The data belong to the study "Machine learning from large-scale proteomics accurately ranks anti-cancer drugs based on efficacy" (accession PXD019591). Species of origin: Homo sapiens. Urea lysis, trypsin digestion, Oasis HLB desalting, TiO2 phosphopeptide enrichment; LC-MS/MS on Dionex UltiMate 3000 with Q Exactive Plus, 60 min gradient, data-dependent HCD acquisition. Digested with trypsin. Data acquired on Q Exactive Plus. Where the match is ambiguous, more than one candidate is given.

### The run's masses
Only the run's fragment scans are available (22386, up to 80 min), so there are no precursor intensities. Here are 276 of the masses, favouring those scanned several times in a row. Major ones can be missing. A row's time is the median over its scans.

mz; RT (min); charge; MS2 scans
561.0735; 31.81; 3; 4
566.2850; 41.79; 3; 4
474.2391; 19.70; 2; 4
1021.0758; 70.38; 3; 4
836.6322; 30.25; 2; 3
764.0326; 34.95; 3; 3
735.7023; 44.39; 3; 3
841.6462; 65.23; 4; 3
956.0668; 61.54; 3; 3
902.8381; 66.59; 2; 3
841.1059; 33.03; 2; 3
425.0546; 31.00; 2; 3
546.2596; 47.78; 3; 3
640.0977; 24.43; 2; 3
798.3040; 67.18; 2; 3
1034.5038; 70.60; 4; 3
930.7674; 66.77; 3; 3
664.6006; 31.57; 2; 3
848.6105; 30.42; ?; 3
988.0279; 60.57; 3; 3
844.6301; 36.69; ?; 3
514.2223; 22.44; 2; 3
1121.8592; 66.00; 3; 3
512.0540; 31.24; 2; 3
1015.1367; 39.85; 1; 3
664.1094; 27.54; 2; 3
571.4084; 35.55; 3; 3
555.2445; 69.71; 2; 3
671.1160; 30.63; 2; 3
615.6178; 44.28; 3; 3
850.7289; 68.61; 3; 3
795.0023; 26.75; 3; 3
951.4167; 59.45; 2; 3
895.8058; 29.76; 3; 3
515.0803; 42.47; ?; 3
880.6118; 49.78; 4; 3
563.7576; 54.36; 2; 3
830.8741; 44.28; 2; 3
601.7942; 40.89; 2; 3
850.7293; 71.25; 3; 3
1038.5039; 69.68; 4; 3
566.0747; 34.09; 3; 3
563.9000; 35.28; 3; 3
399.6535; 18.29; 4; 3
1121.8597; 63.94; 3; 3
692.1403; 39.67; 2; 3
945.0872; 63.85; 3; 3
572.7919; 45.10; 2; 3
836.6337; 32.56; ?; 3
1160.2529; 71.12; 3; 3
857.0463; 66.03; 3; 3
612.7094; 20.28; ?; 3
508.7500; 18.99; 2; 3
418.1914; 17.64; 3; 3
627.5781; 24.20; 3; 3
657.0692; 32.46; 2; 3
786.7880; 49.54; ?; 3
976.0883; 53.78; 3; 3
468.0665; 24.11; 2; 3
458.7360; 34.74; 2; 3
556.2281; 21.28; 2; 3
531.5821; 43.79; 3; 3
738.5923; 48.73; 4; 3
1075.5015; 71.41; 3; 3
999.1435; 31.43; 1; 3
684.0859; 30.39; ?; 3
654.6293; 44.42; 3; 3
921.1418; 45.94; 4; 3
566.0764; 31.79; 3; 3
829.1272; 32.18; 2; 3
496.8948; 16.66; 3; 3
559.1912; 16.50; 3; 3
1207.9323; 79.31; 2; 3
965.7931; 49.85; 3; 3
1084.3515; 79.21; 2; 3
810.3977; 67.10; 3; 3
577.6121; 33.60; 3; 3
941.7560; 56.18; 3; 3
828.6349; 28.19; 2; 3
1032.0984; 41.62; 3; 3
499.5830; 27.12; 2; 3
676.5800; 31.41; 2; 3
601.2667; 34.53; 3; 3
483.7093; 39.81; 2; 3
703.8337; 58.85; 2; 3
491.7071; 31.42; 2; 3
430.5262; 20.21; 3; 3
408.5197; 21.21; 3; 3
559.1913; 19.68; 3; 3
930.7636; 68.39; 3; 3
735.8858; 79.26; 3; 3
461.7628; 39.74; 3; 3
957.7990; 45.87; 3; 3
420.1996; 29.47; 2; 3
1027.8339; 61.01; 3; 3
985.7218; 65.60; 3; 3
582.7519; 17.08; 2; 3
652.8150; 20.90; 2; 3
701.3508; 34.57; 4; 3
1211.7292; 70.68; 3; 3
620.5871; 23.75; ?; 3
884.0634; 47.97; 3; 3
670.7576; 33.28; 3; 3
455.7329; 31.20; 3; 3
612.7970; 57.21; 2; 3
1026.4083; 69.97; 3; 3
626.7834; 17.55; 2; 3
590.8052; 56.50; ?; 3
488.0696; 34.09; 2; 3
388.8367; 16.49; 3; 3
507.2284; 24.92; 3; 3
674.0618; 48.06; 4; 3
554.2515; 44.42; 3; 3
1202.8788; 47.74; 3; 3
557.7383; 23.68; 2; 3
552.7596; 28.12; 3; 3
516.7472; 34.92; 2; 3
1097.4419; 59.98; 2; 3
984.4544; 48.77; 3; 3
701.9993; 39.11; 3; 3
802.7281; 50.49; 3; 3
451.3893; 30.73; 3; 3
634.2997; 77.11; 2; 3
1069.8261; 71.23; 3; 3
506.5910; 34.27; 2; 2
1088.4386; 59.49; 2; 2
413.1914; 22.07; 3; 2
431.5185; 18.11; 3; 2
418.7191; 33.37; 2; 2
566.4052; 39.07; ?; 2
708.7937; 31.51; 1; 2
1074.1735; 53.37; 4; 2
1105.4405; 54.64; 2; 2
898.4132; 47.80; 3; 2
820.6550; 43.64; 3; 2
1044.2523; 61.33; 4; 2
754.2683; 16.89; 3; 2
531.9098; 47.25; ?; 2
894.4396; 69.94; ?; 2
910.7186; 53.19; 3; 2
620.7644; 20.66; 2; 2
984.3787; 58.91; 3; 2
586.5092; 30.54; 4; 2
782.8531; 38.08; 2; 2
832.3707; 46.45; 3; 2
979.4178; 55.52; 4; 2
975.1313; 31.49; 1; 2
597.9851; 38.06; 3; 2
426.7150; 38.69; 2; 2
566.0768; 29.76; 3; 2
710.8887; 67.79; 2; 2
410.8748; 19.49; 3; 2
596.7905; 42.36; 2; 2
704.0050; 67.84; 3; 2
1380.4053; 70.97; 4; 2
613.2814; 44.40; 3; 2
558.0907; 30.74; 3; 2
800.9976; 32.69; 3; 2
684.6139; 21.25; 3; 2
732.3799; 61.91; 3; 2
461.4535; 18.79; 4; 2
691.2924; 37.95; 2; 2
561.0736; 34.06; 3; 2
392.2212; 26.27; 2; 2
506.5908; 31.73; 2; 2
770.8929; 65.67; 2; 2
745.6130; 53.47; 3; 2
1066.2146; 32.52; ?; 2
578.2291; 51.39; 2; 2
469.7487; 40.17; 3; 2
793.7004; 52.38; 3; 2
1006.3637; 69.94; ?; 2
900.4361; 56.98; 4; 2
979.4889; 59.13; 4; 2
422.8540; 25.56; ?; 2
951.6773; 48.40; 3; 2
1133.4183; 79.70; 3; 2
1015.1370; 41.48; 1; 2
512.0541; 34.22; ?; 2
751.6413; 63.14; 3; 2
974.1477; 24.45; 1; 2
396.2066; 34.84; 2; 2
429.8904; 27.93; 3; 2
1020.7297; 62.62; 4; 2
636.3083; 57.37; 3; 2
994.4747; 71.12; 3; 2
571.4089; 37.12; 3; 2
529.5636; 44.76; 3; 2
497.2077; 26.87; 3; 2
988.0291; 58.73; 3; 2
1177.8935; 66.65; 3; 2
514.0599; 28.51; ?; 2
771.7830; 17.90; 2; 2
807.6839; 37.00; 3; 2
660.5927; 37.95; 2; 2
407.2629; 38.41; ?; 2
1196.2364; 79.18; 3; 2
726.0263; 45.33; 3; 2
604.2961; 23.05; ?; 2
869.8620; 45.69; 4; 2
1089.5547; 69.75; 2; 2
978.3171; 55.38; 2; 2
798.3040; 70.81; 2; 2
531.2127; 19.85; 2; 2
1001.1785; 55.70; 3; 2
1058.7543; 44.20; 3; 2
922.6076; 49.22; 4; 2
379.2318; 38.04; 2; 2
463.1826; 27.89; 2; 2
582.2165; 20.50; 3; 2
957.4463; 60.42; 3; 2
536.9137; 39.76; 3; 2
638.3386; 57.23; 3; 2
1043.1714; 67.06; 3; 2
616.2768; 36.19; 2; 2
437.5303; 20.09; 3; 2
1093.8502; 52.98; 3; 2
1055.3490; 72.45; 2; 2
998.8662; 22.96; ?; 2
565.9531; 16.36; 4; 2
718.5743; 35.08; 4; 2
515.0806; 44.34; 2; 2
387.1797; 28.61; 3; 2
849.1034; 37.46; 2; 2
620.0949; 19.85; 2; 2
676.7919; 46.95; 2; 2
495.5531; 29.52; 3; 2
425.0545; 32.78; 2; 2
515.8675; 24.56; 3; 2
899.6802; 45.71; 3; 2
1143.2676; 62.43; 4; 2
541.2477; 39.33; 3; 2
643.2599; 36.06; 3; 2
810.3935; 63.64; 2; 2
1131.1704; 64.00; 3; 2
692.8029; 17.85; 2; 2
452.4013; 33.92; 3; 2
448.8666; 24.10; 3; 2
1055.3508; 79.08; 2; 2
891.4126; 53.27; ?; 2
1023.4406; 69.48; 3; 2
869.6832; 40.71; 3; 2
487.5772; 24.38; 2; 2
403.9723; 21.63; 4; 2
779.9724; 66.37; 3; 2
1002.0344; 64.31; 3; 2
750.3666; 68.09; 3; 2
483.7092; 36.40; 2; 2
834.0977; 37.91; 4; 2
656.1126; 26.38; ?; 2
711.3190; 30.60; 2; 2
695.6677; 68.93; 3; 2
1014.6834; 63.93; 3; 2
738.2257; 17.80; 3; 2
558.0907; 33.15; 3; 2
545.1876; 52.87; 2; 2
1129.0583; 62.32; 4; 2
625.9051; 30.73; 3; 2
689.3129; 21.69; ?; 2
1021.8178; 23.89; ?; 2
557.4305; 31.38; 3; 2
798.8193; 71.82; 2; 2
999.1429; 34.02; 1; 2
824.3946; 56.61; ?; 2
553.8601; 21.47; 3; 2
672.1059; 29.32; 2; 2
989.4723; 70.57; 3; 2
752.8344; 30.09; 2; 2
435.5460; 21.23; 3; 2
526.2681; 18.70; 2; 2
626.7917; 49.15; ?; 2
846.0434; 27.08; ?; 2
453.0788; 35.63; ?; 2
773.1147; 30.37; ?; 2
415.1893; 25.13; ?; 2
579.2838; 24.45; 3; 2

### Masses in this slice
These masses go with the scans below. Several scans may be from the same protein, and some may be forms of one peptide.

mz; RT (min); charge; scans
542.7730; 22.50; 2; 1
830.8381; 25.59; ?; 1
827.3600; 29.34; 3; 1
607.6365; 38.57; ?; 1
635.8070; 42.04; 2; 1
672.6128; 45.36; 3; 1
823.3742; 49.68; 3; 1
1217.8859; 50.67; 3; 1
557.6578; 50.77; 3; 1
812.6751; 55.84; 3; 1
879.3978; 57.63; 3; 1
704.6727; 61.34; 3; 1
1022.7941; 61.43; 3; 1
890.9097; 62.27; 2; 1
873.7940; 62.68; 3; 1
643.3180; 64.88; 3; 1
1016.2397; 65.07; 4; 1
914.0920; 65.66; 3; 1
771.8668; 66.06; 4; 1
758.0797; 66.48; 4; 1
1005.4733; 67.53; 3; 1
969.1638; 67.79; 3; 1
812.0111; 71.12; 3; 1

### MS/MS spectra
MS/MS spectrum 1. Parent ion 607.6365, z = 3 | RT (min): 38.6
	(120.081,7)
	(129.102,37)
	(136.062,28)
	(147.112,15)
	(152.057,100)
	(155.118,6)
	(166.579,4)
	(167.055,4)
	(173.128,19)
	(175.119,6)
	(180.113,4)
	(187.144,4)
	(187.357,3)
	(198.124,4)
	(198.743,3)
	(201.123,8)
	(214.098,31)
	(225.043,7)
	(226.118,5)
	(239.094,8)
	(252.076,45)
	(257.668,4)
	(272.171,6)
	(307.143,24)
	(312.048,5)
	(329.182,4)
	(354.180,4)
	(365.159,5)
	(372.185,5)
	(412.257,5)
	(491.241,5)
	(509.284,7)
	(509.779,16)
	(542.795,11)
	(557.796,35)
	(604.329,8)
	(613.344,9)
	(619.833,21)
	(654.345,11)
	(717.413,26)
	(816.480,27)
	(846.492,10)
Top candidate: ISSKS[Phospho]PGHMVILDQTK (highly likely, 95%)
Ion assignments:
| m/z | ion |
|---|---|
| 129.102 | y1-H2O |
| 147.112 | y1 |
| 173.128 | a2 |
| 201.123 | b2 |
| 491.241 | y4 |
| 542.795 | y9(2+) |
| 604.329 | y5 |
| 619.833 | y11(2+) |
| 654.345 | y12-H3PO4(2+) |
| 717.413 | y6 |
| 816.480 | y7 |

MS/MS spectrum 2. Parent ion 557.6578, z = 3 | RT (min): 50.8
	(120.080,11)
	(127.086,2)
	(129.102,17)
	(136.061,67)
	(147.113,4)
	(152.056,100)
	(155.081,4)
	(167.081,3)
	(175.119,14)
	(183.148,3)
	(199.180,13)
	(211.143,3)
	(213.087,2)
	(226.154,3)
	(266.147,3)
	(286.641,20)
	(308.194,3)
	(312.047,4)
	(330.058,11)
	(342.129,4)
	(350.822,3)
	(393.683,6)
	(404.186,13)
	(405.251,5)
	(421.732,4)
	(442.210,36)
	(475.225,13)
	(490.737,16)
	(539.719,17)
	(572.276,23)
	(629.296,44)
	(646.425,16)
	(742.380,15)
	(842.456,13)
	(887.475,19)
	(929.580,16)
Top candidate: KPPPLLPSVLGPAGGDR (almost certain, 99%)
Ion assignments:
| m/z | ion |
|---|---|
| 175.119 | y1 |
| 226.154 | b2 |
| 286.641 | y6(2+) |
| 308.194 | int PPL |
| 404.186 | y4 |
| 405.251 | int PPPL |
| 475.225 | y5 |
| 572.276 | y6 |
| 629.296 | y7 |
| 646.425 | b6 |
| 742.380 | y8 |
| 929.580 | b9 |

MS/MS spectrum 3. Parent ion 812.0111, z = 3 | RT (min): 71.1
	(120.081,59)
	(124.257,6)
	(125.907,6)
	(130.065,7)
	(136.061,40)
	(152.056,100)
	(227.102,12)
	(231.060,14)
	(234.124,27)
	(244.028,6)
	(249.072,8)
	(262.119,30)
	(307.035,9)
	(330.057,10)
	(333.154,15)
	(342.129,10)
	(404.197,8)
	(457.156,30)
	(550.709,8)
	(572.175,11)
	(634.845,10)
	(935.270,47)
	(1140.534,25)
Top candidate: NFAALLEEHDIFVPEDDDDDD (highly likely, 90%)
Ion assignments:
| m/z | ion |
|---|---|
| 120.081 | imm. F |
| 227.102 | int PE |
| 231.060 | y2-H2O |
| 234.124 | a2 |
| 249.072 | y2 |
| 262.119 | b2 |
| 333.154 | b3 |
| 342.129 | int PED |
| 404.197 | b4 |
| 457.156 | int PEDD |
| 935.270 | y8 |
| 1140.534 | b10 |

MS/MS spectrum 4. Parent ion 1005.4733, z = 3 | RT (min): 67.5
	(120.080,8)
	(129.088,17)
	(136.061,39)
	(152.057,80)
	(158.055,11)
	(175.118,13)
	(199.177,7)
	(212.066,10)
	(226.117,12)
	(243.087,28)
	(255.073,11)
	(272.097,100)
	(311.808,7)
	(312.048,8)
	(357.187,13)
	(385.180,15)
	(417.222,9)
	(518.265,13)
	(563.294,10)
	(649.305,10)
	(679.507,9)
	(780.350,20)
Top candidate: [Carbamyl]-NNIPASGLHLFGINQLEEEDMMTNQR (about even, 40%); alternatively anything else (about even, 60%)
Ion assignments:
| m/z | ion |
|---|---|
| 120.080 | imm. F |
| 158.055 | b1 |
| 175.118 | y1 |
| 255.073 | b2-NH3 |
| 272.097 | b2 |
| 357.187 | a3 |
| 385.180 | b3 |
| 417.222 | y3 |
| 518.265 | y4 |
| 563.294 | int PASGLH |
| 649.305 | y5 |
| 780.350 | y6 |

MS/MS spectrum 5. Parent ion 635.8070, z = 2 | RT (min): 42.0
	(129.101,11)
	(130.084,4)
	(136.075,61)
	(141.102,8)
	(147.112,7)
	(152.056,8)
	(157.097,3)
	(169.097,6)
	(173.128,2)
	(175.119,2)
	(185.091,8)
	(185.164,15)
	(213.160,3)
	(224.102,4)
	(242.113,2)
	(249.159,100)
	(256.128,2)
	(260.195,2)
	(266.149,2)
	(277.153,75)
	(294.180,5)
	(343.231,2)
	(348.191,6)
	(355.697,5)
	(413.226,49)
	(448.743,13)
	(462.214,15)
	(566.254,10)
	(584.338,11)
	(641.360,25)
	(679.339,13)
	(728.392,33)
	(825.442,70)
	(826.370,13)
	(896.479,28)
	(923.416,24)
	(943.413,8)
Top candidate: YLAPSGPS[Phospho]GTLK (about even, 50%); alternatively YLAPSGPSGT[Phospho]LK (about even, 45%)
Ion assignments for the leading candidate:
| m/z | ion |
|---|---|
| 129.101 | y1-H2O |
| 130.084 | y1-NH3 |
| 136.075 | imm. Y |
| 141.102 | int AP-CO |
| 147.112 | y1 |
| 157.097 | int PS-CO |
| 169.097 | int AP |
| 185.091 | int PS |
| 224.102 | int PSG-H2O |
| 242.113 | int PSG |
| 249.159 | a2 |
| 256.128 | int APS |
| 260.195 | y2 |
| 277.153 | b2 |
| 343.231 | y3-H2O |
| 348.191 | b3 |
| 413.226 | y9-H3PO4(2+) |
| 448.743 | y10-H3PO4(2+) |
| 462.214 | y9(2+) |
| 584.338 | y6-H3PO4 |
| 641.360 | y7-H3PO4 |
| 728.392 | y8-H3PO4 |
| 825.442 | y9-H3PO4 |
| 826.370 | y8 |
| 896.479 | y10-H3PO4 |
| 923.416 | y9 |

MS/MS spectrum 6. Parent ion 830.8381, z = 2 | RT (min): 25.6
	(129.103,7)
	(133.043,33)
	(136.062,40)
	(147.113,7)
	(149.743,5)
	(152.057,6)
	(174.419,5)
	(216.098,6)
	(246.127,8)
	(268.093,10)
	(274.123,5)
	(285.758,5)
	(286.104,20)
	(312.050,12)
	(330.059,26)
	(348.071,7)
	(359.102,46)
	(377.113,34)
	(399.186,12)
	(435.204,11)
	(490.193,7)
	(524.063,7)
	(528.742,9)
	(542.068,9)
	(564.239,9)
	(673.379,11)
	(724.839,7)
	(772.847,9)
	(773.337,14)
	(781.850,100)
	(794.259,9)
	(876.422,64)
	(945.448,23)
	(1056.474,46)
Top candidate: DTC[Carbamidomethyl]IQS[Phospho]PSKEC[Carbamidomethyl]QK (almost certain, 99%)
Ion assignments:
| m/z | ion |
|---|---|
| 129.103 | y1-H2O |
| 133.043 | imm. C(cam) |
| 147.113 | y1 |
| 246.127 | int C[Carbamidomethyl]I-CO |
| 274.123 | int C[Carbamidomethyl]I |
| 359.102 | b3-H2O |
| 377.113 | b3 |
| 435.204 | y3 |
| 490.193 | b4 |
| 564.239 | y4 |
| 773.337 | y12(2+) |
| 781.850 | precursor-H3PO4(2+) |
| 876.422 | y7 |
| 945.448 | y8-H3PO4 |

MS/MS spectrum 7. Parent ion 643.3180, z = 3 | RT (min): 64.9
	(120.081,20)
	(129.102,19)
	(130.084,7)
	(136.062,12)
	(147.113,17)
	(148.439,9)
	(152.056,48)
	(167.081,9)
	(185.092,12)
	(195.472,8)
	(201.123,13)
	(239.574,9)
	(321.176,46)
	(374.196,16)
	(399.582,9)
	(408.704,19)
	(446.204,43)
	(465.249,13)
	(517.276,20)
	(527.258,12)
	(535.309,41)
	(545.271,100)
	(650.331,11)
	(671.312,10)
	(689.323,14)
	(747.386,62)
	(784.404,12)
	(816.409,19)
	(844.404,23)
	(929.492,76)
Top candidate: PSGGFVISGVLS[Phospho]PDTISSK (almost certain, 99%)
Ion assignments:
| m/z | ion |
|---|---|
| 120.081 | imm. F |
| 129.102 | y1-H2O |
| 130.084 | y1-NH3 |
| 147.113 | y1 |
| 167.081 | b2-H2O |
| 185.092 | b2 |
| 201.123 | int IS |
| 321.176 | y3 |
| 374.196 | y7(2+) |
| 408.704 | y8-H3PO4(2+) |
| 446.204 | b5 |
| 465.249 | y9-H3PO4(2+) |
| 517.276 | a6 |
| 527.258 | b6-H2O |
| 535.309 | y5 |
| 545.271 | b6 |
| 650.331 | y6 |
| 747.386 | y7 |
| 784.404 | b9-H2O |
| 816.409 | y8-H3PO4 |
| 929.492 | y9-H3PO4 |

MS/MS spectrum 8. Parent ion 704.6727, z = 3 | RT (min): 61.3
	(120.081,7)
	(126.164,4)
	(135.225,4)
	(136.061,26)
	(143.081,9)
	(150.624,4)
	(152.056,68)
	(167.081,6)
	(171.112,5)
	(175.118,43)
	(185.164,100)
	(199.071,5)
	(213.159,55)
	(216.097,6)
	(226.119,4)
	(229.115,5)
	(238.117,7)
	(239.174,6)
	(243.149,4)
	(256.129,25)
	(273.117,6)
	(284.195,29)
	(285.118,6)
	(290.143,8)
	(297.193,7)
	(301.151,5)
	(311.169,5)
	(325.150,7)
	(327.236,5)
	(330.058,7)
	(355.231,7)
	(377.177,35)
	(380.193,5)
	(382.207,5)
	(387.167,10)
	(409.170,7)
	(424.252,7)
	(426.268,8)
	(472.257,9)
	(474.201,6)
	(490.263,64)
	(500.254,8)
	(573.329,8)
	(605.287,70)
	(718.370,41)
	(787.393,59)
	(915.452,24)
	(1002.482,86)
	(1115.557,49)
Top candidate: LVAAASPSAMLSQS[Phospho]LDLSDR (almost certain, 98%)
Ion assignments:
| m/z | ion |
|---|---|
| 143.081 | int AA |
| 171.112 | int VA |
| 175.118 | y1 |
| 185.164 | a2 |
| 213.159 | b2 |
| 216.097 | int SQ |
| 229.115 | int LD |
| 238.117 | int ASP-H2O |
| 256.129 | int ASP |
| 273.117 | y2-NH3 |
| 284.195 | b3 |
| 290.143 | y2 |
| 301.151 | int AAAS |
| 327.236 | a4 |
| 355.231 | b4 |
| 377.177 | y3 |
| 387.167 | int PSAM |
| 426.268 | b5 |
| 490.263 | y4 |
| 500.254 | int PSAML |
| 605.287 | y5 |
| 718.370 | y6 |
| 787.393 | y7-H3PO4 |
| 915.452 | y8-H3PO4 |
| 1002.482 | y9-H3PO4 |
| 1115.557 | y10-H3PO4 |

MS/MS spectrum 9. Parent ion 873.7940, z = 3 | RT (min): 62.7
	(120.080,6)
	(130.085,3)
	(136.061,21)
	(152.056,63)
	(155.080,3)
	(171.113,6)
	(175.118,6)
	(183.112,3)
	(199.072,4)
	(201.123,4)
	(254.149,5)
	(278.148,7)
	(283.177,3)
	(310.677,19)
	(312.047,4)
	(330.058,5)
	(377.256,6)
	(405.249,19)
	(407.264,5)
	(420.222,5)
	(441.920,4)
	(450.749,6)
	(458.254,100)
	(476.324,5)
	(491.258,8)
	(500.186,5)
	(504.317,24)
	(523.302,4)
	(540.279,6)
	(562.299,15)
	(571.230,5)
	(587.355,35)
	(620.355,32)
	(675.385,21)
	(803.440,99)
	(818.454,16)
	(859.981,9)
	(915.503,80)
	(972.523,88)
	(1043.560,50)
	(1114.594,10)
Top candidate: T[Phospho]PPAAAALGAPPPLVTAAGPPTPPGPPR (almost certain, 99%)
Ion assignments:
| m/z | ion |
|---|---|
| 155.080 | int GP |
| 171.113 | int LG |
| 175.118 | y1 |
| 183.112 | int VT-H2O |
| 201.123 | int VT |
| 278.148 | b3-H3PO4 |
| 310.677 | y6(2+) |
| 405.249 | int PPPL |
| 407.264 | int PPLV |
| 420.222 | b5-H3PO4 |
| 458.254 | y9(2+) |
| 491.258 | b6-H3PO4 |
| 500.186 | b5-H2O |
| 504.317 | int PPPLV |
| 523.302 | y5 |
| 562.299 | b7-H3PO4 |
| 571.230 | b6-H2O |
| 620.355 | y6 |
| 675.385 | b8-H3PO4 |
| 803.440 | b10-H3PO4 |
| 818.454 | y8 |
| 859.981 | y18(2+) |
| 915.503 | y9 |
| 972.523 | y10 |
| 1043.560 | y11 |
| 1114.594 | y12 |

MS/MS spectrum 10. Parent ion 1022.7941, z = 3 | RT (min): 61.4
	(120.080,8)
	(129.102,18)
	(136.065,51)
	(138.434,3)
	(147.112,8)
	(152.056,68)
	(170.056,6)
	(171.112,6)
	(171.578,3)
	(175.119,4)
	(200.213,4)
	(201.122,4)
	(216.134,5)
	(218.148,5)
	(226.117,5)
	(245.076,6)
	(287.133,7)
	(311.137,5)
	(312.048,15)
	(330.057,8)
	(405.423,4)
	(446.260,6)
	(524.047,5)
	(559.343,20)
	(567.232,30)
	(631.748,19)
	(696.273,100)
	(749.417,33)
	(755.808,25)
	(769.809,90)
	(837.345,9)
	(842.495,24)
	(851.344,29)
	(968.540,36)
Top candidate: NINDHHSEADEEFYLSVGS[Phospho]PSVLLDAK (highly likely, 90%)
Ion assignments:
| m/z | ion |
|---|---|
| 120.080 | imm. F |
| 129.102 | y1-H2O |
| 147.112 | y1 |
| 201.122 | y2-NH3 |
| 218.148 | y2 |
| 245.076 | int DE |
| 311.137 | int FY |
| 446.260 | y4 |
| 559.343 | y5 |
| 567.232 | b10(2+) |
| 631.748 | b11(2+) |
| 696.273 | b12(2+) |
| 769.809 | b13(2+) |
| 842.495 | y8 |
| 851.344 | b14(2+) |
| 968.540 | y10-H3PO4 |

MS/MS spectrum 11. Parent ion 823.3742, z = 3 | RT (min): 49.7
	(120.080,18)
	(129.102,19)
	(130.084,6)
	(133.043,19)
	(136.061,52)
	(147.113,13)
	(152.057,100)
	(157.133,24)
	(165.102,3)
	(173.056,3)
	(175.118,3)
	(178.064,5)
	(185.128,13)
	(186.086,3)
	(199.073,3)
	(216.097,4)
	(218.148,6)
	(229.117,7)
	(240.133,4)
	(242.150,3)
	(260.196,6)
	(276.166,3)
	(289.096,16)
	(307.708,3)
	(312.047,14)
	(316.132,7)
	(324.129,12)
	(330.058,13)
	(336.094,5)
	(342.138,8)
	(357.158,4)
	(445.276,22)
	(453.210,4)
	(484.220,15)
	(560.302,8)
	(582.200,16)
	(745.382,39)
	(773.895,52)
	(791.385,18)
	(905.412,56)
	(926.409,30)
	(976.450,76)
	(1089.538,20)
Top candidate: ALSAVHS[Phospho]PTFC[Carbamidomethyl]QLAC[Carbamidomethyl]GQDGQLK (more likely than not, 70%); alternatively ALS[Phospho]AVHSPTFC[Carbamidomethyl]QLAC[Carbamidomethyl]GQDGQLK (less likely, 15%); alternatively anything else (less likely, 15%)
Ion assignments for the leading candidate:
| m/z | ion |
|---|---|
| 120.080 | imm. F |
| 129.102 | y1-H2O |
| 130.084 | y1-NH3 |
| 133.043 | imm. C(cam) |
| 147.113 | y1 |
| 157.133 | a2 |
| 173.056 | int DG |
| 185.128 | b2 |
| 186.086 | int GQ |
| 242.150 | int QL |
| 260.196 | y2 |
| 289.096 | int C[Carbamidomethyl]Q |
| 445.276 | y4 |
| 453.210 | y8(2+) |
| 560.302 | y5 |
| 745.382 | y7 |
| 905.412 | y8 |
| 926.409 | b9-H2O |
| 976.450 | y9 |
| 1089.538 | y10 |

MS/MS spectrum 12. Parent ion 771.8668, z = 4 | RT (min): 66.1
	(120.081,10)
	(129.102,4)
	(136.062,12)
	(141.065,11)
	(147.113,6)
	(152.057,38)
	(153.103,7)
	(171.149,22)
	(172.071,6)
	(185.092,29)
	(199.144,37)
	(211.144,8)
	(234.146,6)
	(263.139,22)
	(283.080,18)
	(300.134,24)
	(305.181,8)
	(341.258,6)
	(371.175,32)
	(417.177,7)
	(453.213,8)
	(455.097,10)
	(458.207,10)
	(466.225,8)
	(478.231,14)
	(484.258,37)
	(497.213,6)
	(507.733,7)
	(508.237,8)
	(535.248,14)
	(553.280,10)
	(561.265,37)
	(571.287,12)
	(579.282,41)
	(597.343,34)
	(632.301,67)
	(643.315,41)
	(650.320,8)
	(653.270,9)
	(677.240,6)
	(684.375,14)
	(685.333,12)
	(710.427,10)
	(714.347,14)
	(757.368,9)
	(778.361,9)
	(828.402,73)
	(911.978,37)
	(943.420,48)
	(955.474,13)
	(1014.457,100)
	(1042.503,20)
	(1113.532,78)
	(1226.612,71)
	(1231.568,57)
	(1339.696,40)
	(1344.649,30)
Top candidate: TT[Phospho]PPEAAQNGQSPMAALILVADNAGGSHASK (about even, 50%); alternatively TTPPEAAQNGQS[Phospho]PMAALILVADNAGGSHASK (about even, 40%); alternatively T[Phospho]TPPEAAQNGQSPMAALILVADNAGGSHASK (less likely, 5%)
Ion assignments for the leading candidate:
| m/z | ion |
|---|---|
| 129.102 | y1-H2O |
| 147.113 | y1 |
| 172.071 | int NG |
| 185.092 | b2-H3PO4 |
| 234.146 | y2 |
| 305.181 | y3 |
| 371.175 | int PMAA |
| 484.258 | int PMAAL |
| 507.733 | y11(2+) |
| 508.237 | b5-H3PO4 |
| 579.282 | b6-H3PO4 |
| 597.343 | int PMAALI |
| 643.315 | y7 |
| 650.320 | b7-H3PO4 |
| 714.347 | y8 |
| 778.361 | b8-H3PO4 |
| 828.402 | y9 |
| 911.978 | y19(2+) |
| 943.420 | y10 |
| 1014.457 | y11 |
| 1113.532 | y12 |
| 1226.612 | y13 |
| 1339.696 | y14 |
| 1344.649 | y28-NH3(2+) |

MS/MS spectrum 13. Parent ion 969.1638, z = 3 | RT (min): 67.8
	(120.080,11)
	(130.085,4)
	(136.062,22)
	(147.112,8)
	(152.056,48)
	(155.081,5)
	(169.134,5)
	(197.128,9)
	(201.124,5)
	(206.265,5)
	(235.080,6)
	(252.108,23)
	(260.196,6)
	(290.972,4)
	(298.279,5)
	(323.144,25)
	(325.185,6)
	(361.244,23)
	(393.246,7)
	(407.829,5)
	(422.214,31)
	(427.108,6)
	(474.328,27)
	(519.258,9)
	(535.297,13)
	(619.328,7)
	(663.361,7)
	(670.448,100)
Top candidate: NHAVLTANFSVTNLS[Phospho]QTDEIPVLTLK (less likely, 30%); alternatively NHAVLTANFS[Phospho]VTNLSQTDEIPVLTLK (less likely, 25%); alternatively NHAVLTANFSVTNLSQT[Phospho]DEIPVLTLK (less likely, 15%); alternatively NHAVLT[Phospho]ANFSVTNLSQTDEIPVLTLK (less likely, 10%); alternatively anything else (less likely, 20%)
Ion assignments for the leading candidate:
| m/z | ion |
|---|---|
| 120.080 | imm. F |
| 130.085 | y1-NH3 |
| 147.112 | y1 |
| 169.134 | int PV-CO |
| 197.128 | int PV |
| 201.124 | int VT |
| 235.080 | b2-NH3 |
| 252.108 | b2 |
| 260.196 | y2 |
| 323.144 | b3 |
| 361.244 | y3 |
| 422.214 | b4 |
| 474.328 | y4 |
| 519.258 | b10-H2O(2+) |
| 535.297 | b5 |
| 663.361 | y12-H3PO4(2+) |
| 670.448 | y6 |

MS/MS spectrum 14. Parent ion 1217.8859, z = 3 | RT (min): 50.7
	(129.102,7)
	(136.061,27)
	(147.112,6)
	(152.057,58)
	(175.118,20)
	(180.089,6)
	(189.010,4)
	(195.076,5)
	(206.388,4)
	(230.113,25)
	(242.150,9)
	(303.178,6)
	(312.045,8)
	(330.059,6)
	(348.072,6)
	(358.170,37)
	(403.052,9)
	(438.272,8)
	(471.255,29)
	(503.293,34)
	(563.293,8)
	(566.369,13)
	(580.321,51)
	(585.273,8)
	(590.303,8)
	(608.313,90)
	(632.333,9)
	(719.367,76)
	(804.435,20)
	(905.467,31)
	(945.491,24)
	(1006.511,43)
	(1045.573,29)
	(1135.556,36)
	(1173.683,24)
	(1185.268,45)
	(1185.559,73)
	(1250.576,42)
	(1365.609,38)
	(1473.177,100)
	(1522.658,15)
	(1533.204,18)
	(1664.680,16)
Top candidate: TQQLHPVLQKPSVFGNDS[Phospho]DDDDETSVSESLQR (highly likely, 95%)
Ion assignments:
| m/z | ion |
|---|---|
| 175.118 | y1 |
| 230.113 | b2 |
| 242.150 | int QL |
| 303.178 | y2 |
| 358.170 | b3 |
| 438.272 | int PVLQ |
| 471.255 | b4 |
| 503.293 | y4 |
| 580.321 | a5 |
| 590.303 | b5-H2O |
| 608.313 | b5 |
| 632.333 | y5 |
| 719.367 | y6 |
| 804.435 | b7 |
| 905.467 | y8 |
| 945.491 | b17(2+) |
| 1006.511 | y9 |
| 1045.573 | b9 |
| 1135.556 | y10 |
| 1250.576 | y11 |
| 1365.609 | y12 |
| 1522.658 | y27(2+) |
| 1664.680 | y15-H3PO4 |

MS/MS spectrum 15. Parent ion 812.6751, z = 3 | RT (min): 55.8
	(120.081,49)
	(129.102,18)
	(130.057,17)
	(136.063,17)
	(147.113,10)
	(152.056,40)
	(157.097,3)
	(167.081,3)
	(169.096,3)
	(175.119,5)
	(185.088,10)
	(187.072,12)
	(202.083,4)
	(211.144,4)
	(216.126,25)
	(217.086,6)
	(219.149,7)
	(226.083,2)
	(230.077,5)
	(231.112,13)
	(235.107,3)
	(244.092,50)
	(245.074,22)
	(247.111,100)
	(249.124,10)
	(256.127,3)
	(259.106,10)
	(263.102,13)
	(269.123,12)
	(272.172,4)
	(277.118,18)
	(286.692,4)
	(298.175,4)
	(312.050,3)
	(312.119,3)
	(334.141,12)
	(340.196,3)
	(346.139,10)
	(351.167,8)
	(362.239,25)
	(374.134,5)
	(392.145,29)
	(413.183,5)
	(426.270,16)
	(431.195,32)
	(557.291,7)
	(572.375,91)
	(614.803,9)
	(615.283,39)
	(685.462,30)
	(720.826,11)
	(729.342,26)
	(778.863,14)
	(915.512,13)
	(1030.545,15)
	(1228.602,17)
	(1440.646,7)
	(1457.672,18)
Top candidate: GGEFDEFVNDDT[Phospho]DDDLPISKK (almost certain, 99%)
Ion assignments:
| m/z | ion |
|---|---|
| 120.081 | imm. F |
| 129.102 | y1-H2O |
| 147.113 | y1 |
| 226.083 | b3-H2O |
| 244.092 | b3 |
| 286.692 | y5(2+) |
| 298.175 | int PIS |
| 334.141 | int GEF |
| 362.239 | y3 |
| 374.134 | int EFD-H2O |
| 392.145 | int EFD |
| 426.270 | int PISK |
| 557.291 | y10-H3PO4(2+) |
| 572.375 | y5 |
| 614.803 | y11-H3PO4(2+) |
| 685.462 | y6 |
| 729.342 | y13-H3PO4(2+) |
| 915.512 | y8 |
| 1030.545 | y9 |
| 1228.602 | y11-H3PO4 |
| 1457.672 | y13-H3PO4 |

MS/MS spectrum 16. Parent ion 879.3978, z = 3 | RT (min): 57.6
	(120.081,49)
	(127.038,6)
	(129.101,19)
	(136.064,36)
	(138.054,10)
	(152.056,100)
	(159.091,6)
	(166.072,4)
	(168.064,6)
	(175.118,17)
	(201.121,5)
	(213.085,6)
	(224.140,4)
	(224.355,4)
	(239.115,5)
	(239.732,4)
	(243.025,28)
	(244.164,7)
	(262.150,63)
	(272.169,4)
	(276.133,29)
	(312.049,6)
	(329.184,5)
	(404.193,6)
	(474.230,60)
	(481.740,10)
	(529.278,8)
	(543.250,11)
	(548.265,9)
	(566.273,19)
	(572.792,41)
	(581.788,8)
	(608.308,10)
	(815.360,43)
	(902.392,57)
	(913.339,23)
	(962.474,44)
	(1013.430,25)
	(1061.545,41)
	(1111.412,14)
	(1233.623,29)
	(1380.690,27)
Top candidate: SPLMHPDALVTAFQQSGSQS[Phospho]PDSR (highly likely, 85%); alternatively anything else (less likely, 15%)
Ion assignments:
| m/z | ion |
|---|---|
| 120.081 | imm. F |
| 175.118 | y1 |
| 201.121 | int VT |
| 213.085 | int PD |
| 262.150 | y2 |
| 276.133 | int FQ |
| 404.193 | int FQQ |
| 474.230 | y4 |
| 481.740 | b9(2+) |
| 543.250 | y5-H3PO4 |
| 548.265 | b5-H2O |
| 566.273 | b5 |
| 572.792 | b11-H2O(2+) |
| 608.308 | b12-H2O(2+) |
| 815.360 | y8-H3PO4 |
| 902.392 | y9-H3PO4 |
| 913.339 | y8 |
| 962.474 | b9 |
| 1061.545 | b10 |
| 1233.623 | b12 |
| 1380.690 | b13 |

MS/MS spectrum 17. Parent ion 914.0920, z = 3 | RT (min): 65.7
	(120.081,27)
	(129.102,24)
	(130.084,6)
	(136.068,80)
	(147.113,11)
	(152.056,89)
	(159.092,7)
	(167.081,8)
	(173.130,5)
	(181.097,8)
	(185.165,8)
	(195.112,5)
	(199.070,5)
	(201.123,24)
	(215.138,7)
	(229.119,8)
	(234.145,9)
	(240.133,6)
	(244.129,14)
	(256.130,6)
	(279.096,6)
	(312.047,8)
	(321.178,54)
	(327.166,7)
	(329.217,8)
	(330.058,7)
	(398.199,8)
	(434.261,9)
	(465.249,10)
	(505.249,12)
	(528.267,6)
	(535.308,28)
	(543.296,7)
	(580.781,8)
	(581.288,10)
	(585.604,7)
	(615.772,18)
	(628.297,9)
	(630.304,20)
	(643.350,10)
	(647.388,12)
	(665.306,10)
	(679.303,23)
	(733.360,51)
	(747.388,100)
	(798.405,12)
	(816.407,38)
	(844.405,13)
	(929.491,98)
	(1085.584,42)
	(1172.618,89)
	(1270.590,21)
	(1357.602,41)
Against scan 7, this peptide measures about 812.32 Da heavier. The peaks in common include that scan's y1, y3, y5 and y7. Shifted by that mass: that scan's b6 to 1357.602 (b12 here).
Top candidate: IDYQGRPS[Phospho]GGFVISGVLS[Phospho]PDTISSK (almost certain, 99%)
Ion assignments:
| m/z | ion |
|---|---|
| 120.081 | imm. F |
| 129.102 | y1-H2O |
| 130.084 | y1-NH3 |
| 147.113 | y1 |
| 201.123 | a2 |
| 215.138 | int TI |
| 229.119 | b2 |
| 234.145 | y2 |
| 244.129 | int SGV |
| 279.096 | int DY |
| 321.178 | y3 |
| 434.261 | y4 |
| 465.249 | y9-H3PO4(2+) |
| 505.249 | int YQGR |
| 535.308 | y5 |
| 543.296 | y11-H3PO4(2+) |
| 580.781 | b11-H3PO4(2+) |
| 581.288 | b11-H3PO4(2+)+i |
| 643.350 | y13-H3PO4(2+) |
| 679.303 | b12(2+) |
| 733.360 | b6 |
| 747.388 | y7 |
| 816.407 | y8-H3PO4 |
| 929.491 | y9-H3PO4 |
| 1085.584 | y11-H3PO4 |
| 1172.618 | y12-H3PO4 |
| 1270.590 | y12 |
| 1357.602 | b12 |

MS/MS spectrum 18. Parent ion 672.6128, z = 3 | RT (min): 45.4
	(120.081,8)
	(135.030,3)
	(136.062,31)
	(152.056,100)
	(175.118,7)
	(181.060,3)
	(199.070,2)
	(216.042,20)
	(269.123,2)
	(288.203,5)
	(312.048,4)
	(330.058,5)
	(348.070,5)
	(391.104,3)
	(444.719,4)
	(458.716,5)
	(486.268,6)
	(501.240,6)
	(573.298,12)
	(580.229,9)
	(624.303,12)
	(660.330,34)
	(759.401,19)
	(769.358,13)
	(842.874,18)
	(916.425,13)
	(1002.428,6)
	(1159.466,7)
Top candidate: SQERPGNFY[Phospho]VSSES[Phospho]IR (more likely than not, 75%); alternatively SQERPGNFY[Phospho]VSS[Phospho]ESIR (less likely, 20%)
Ion assignments for the leading candidate:
| m/z | ion |
|---|---|
| 120.081 | imm. F |
| 175.118 | y1 |
| 199.070 | b2-NH3 |
| 216.042 | imm. Y(ph) |
| 269.123 | int PGN |
| 288.203 | y2 |
| 391.104 | int FY[Phospho] |
| 458.716 | b8(2+) |
| 486.268 | y4-H3PO4 |
| 501.240 | b4 |
| 573.298 | y5-H3PO4 |
| 580.229 | b9(2+) |
| 660.330 | y6-H3PO4 |
| 759.401 | y7-H3PO4 |
| 769.358 | b7 |
| 916.425 | b8 |
| 1002.428 | y8-H3PO4 |

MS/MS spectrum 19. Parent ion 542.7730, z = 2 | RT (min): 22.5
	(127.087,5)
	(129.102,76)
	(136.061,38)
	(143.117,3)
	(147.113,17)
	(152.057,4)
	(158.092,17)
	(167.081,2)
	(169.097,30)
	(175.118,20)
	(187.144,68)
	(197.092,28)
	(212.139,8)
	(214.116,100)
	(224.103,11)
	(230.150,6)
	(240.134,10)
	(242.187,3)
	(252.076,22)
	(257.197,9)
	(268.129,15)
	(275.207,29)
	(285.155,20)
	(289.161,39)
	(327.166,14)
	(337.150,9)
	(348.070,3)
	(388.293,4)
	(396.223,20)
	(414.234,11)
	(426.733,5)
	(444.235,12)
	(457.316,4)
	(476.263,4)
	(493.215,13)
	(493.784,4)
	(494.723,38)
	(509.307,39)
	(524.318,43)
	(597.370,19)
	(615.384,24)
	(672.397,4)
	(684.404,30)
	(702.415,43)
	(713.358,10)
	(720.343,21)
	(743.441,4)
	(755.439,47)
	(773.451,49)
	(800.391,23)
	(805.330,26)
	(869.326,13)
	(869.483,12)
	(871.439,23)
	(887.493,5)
Top candidate: VNASASS[Phospho]LKK (more likely than not, 75%); alternatively VNASAS[Phospho]SLKK (less likely, 25%)
Ion assignments for the leading candidate:
| m/z | ion |
|---|---|
| 129.102 | y1-H2O |
| 147.113 | y1 |
| 197.092 | b2-NH3 |
| 214.116 | b2 |
| 257.197 | y2-H2O |
| 268.129 | b3-NH3 |
| 275.207 | y2 |
| 285.155 | b3 |
| 388.293 | y3 |
| 457.316 | y4-H3PO4 |
| 493.784 | precursor-H3PO4(2+) |
| 615.384 | y6-H3PO4 |
| 702.415 | y7-H3PO4 |
| 713.358 | y6 |
| 773.451 | y8-H3PO4 |
| 800.391 | y7 |
| 887.493 | y9-H3PO4 |

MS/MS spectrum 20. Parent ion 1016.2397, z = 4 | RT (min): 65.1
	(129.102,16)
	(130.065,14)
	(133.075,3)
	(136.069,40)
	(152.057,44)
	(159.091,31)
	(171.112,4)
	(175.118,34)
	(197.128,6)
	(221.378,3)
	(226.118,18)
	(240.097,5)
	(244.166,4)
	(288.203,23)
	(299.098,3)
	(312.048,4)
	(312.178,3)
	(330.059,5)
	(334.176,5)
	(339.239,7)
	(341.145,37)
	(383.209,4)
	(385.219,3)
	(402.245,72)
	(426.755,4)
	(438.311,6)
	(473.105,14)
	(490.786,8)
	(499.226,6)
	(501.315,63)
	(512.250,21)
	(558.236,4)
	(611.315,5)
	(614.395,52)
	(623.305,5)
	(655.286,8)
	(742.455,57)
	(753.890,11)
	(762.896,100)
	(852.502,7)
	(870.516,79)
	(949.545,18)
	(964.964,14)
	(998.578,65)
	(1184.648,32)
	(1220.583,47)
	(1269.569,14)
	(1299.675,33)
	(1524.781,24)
Top candidate: VAYEGS[Phospho]DSEKGEGAEPLKVPVWEPQDWQQQLVNIR (about even, 45%); alternatively VAYEGSDS[Phospho]EKGEGAEPLKVPVWEPQDWQQQLVNIR (about even, 45%)
Ion assignments for the leading candidate:
| m/z | ion |
|---|---|
| 159.091 | imm. W |
| 171.112 | b2 |
| 175.118 | y1 |
| 197.128 | int VP |
| 226.118 | int PQ |
| 288.203 | y2 |
| 334.176 | b3 |
| 339.239 | int PLK |
| 341.145 | int PQD |
| 383.209 | int PVW |
| 385.219 | y3-NH3 |
| 402.245 | y3 |
| 501.315 | y4 |
| 512.250 | int PVWE |
| 614.395 | y5 |
| 742.455 | y6 |
| 753.890 | y12-H2O(2+) |
| 762.896 | y12(2+) |
| 870.516 | y7 |
| 964.964 | b19-H3PO4(2+) |
| 998.578 | y8 |
| 1184.648 | y9 |
| 1220.583 | b23-H3PO4(2+) |
| 1269.569 | b23(2+) |
| 1299.675 | y10 |
| 1524.781 | y12 |

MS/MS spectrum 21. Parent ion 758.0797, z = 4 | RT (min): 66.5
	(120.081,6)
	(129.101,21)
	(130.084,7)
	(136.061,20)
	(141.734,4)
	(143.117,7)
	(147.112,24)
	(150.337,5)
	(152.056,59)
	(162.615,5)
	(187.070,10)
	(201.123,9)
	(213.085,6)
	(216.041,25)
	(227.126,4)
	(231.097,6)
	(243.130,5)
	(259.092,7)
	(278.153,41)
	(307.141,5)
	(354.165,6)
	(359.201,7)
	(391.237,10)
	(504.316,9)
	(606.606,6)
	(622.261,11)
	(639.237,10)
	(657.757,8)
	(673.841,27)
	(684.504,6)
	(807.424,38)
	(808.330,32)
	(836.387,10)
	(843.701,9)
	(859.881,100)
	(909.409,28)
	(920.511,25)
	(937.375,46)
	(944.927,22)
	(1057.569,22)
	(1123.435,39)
Top candidate: EELMHGEEADAVY[Phospho]ESMAHLSTDLLMK (highly likely, 85%); alternatively EELMHGEEADAVYES[Phospho]MAHLSTDLLMK (less likely, 5%)
Ion assignments for the leading candidate:
| m/z | ion |
|---|---|
| 129.101 | y1-H2O |
| 130.084 | y1-NH3 |
| 147.112 | y1 |
| 187.070 | int GE |
| 201.123 | int LS |
| 216.041 | imm. Y(ph) |
| 231.097 | a2 |
| 259.092 | b2 |
| 278.153 | y2 |
| 354.165 | b3-H2O |
| 391.237 | y3 |
| 504.316 | y4 |
| 606.606 | y15(3+) |
| 622.261 | b5-H2O |
| 673.841 | y12(2+) |
| 807.424 | y7 |
| 808.330 | b7-H2O |
| 859.881 | y14(2+) |
| 909.409 | y15(2+) |
| 920.511 | y8 |
| 937.375 | b8-H2O |
| 944.927 | y16(2+) |
| 1057.569 | y9 |
| 1123.435 | b10-H2O |

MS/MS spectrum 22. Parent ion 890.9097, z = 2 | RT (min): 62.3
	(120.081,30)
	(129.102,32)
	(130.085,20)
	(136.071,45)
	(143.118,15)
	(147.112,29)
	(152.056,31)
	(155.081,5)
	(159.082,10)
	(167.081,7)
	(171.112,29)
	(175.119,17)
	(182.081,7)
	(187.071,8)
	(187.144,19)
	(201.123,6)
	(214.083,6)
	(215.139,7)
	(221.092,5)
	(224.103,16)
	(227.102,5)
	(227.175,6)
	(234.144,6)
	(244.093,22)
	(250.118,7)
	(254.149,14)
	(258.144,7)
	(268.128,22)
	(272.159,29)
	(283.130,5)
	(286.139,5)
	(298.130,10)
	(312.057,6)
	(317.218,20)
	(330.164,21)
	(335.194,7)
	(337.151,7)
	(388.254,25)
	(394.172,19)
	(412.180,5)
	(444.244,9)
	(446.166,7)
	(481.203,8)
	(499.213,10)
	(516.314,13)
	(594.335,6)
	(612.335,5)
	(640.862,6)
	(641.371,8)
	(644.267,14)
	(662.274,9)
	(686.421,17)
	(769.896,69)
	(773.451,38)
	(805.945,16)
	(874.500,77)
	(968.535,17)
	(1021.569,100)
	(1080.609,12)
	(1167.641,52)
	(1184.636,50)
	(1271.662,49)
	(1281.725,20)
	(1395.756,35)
Top candidate: SGS[Phospho]PTSYFTSGLQAGLK (highly likely, 95%)
Ion assignments:
| m/z | ion |
|---|---|
| 120.081 | imm. F |
| 129.102 | y1-H2O |
| 130.085 | y1-NH3 |
| 143.118 | int GL-CO |
| 147.112 | y1 |
| 171.112 | int GL |
| 214.083 | b3-H3PO4 |
| 258.144 | int SGL |
| 268.128 | int PTS-H2O |
| 286.139 | int PTS |
| 312.057 | b3 |
| 317.218 | y3 |
| 388.254 | y4 |
| 412.180 | b5-H3PO4 |
| 499.213 | b6-H3PO4 |
| 516.314 | y5 |
| 662.274 | b7-H3PO4 |
| 686.421 | y7 |
| 769.896 | y15-H3PO4(2+) |
| 773.451 | y8 |
| 874.500 | y9 |
| 1021.569 | y10 |
| 1184.636 | y11 |
| 1271.662 | y12 |

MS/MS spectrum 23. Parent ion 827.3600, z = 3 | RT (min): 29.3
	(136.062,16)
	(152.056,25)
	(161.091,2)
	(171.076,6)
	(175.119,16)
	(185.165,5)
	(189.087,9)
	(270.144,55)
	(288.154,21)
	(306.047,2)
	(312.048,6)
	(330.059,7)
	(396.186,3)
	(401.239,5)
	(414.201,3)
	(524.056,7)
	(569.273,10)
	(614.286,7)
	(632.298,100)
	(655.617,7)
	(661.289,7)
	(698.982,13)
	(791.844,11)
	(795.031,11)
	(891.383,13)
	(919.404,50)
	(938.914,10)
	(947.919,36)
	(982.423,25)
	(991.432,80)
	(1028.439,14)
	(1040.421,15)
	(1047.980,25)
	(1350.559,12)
Top candidate: STVISGPGTGKGS[Phospho]QDHSGDPTSGDR (highly likely, 85%); alternatively anything else (less likely, 15%)
Ion assignments:
| m/z | ion |
|---|---|
| 161.091 | a2 |
| 171.076 | b2-H2O |
| 175.119 | y1 |
| 189.087 | b2 |
| 270.144 | b3-H2O |
| 288.154 | b3 |
| 401.239 | b4 |
| 614.286 | y6-H2O |
| 632.298 | y6 |
| 791.844 | y16-H3PO4(2+) |
| 891.383 | y9 |
| 919.404 | y19-H3PO4(2+) |
| 947.919 | y20-H3PO4(2+) |
| 991.432 | y21-H3PO4(2+) |
| 1028.439 | y10 |
| 1040.421 | y21(2+) |
| 1047.980 | y22-H3PO4(2+) |

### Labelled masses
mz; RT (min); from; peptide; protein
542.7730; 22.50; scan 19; VNASASS[Phospho]LKK (site uncertain); FSCN1
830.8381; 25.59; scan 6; DTC[Carbamidomethyl]IQS[Phospho]PSKEC[Carbamidomethyl]QK; CENPC
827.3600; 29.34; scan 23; STVISGPGTGKGS[Phospho]QDHSGDPTSGDR; HSH2D
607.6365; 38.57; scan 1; ISSKS[Phospho]PGHMVILDQTK; SLTM
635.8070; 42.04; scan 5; YLAPSGPS[Phospho]GTLK (site uncertain); FSCN1
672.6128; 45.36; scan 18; SQERPGNFY[Phospho]VSSES[Phospho]IR (site uncertain); PIK3AP1
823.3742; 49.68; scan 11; ALSAVHS[Phospho]PTFC[Carbamidomethyl]QLAC[Carbamidomethyl]GQDGQLK (site uncertain); RAVER1 (or a close relative)
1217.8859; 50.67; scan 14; TQQLHPVLQKPSVFGNDS[Phospho]DDDDETSVSESLQR; NSRP1
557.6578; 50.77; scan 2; KPPPLLPSVLGPAGGDR; RAVER1 (or a close relative)
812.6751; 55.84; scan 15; GGEFDEFVNDDT[Phospho]DDDLPISKK; CTR9
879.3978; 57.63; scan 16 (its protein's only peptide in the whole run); SPLMHPDALVTAFQQSGSQS[Phospho]PDSR; TBC1D8 (rests on one peptide)
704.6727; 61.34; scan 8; LVAAASPSAMLSQS[Phospho]LDLSDR; MYO9B
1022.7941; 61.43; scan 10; NINDHHSEADEEFYLSVGS[Phospho]PSVLLDAK; CENPC
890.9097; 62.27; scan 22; SGS[Phospho]PTSYFTSGLQAGLK; RAVER1 (or a close relative)
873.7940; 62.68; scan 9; T[Phospho]PPAAAALGAPPPLVTAAGPPTPPGPPR; FBRSL1
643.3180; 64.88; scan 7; PSGGFVISGVLS[Phospho]PDTISSK; CENPC
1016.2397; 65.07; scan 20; VAYEGS[Phospho]DSEKGEGAEPLKVPVWEPQDWQQQLVNIR (site uncertain); NTHL1
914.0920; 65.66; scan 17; IDYQGRPS[Phospho]GGFVISGVLS[Phospho]PDTISSK; CENPC
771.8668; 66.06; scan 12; TT[Phospho]PPEAAQNGQSPMAALILVADNAGGSHASK (site uncertain); IRF2BP2
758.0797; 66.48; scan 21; EELMHGEEADAVY[Phospho]ESMAHLSTDLLMK (site uncertain); PIK3AP1
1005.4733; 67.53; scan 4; [Carbamyl]-NNIPASGLHLFGINQLEEEDMMTNQR (only a guess); PIK3AP1, if the peptide is right
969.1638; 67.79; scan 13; NHAVLTANFSVTNLS[Phospho]QTDEIPVLTLK (only a guess); NBN, if the peptide is right
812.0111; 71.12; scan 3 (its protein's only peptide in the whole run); NFAALLEEHDIFVPEDDDDDD; SMDT1 (rests on one peptide)

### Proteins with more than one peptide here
- Scans 2, 11 and 22: 3 peptides of Isoform 2 of Ribonucleoprotein PTB-binding 1 (RAVER1, Q8IY67-2). These scans cover residues 241-262, 434-450 and 641-657 of its 739 residues. Each could also come from a close relative.
- Scans 5 and 19: 2 peptides of Fascin (FSCN1, Q16658). These scans cover residues 33-42 and 230-241 of its 493 residues.
- Scans 6, 7, 10 and 17: 4 peptides of Centromere protein C (CENPC, Q03188). These scans cover residues 68-80, 140-166 and 756-780 of its 943 residues.
- Scans 18 and 21: 2 peptides of Phosphoinositide 3-kinase adapter protein 1 (PIK3AP1, Q6ZUJ8). These scans cover residues 407-432 and 562-577 of its 805 residues. Scan 4 may belong here too.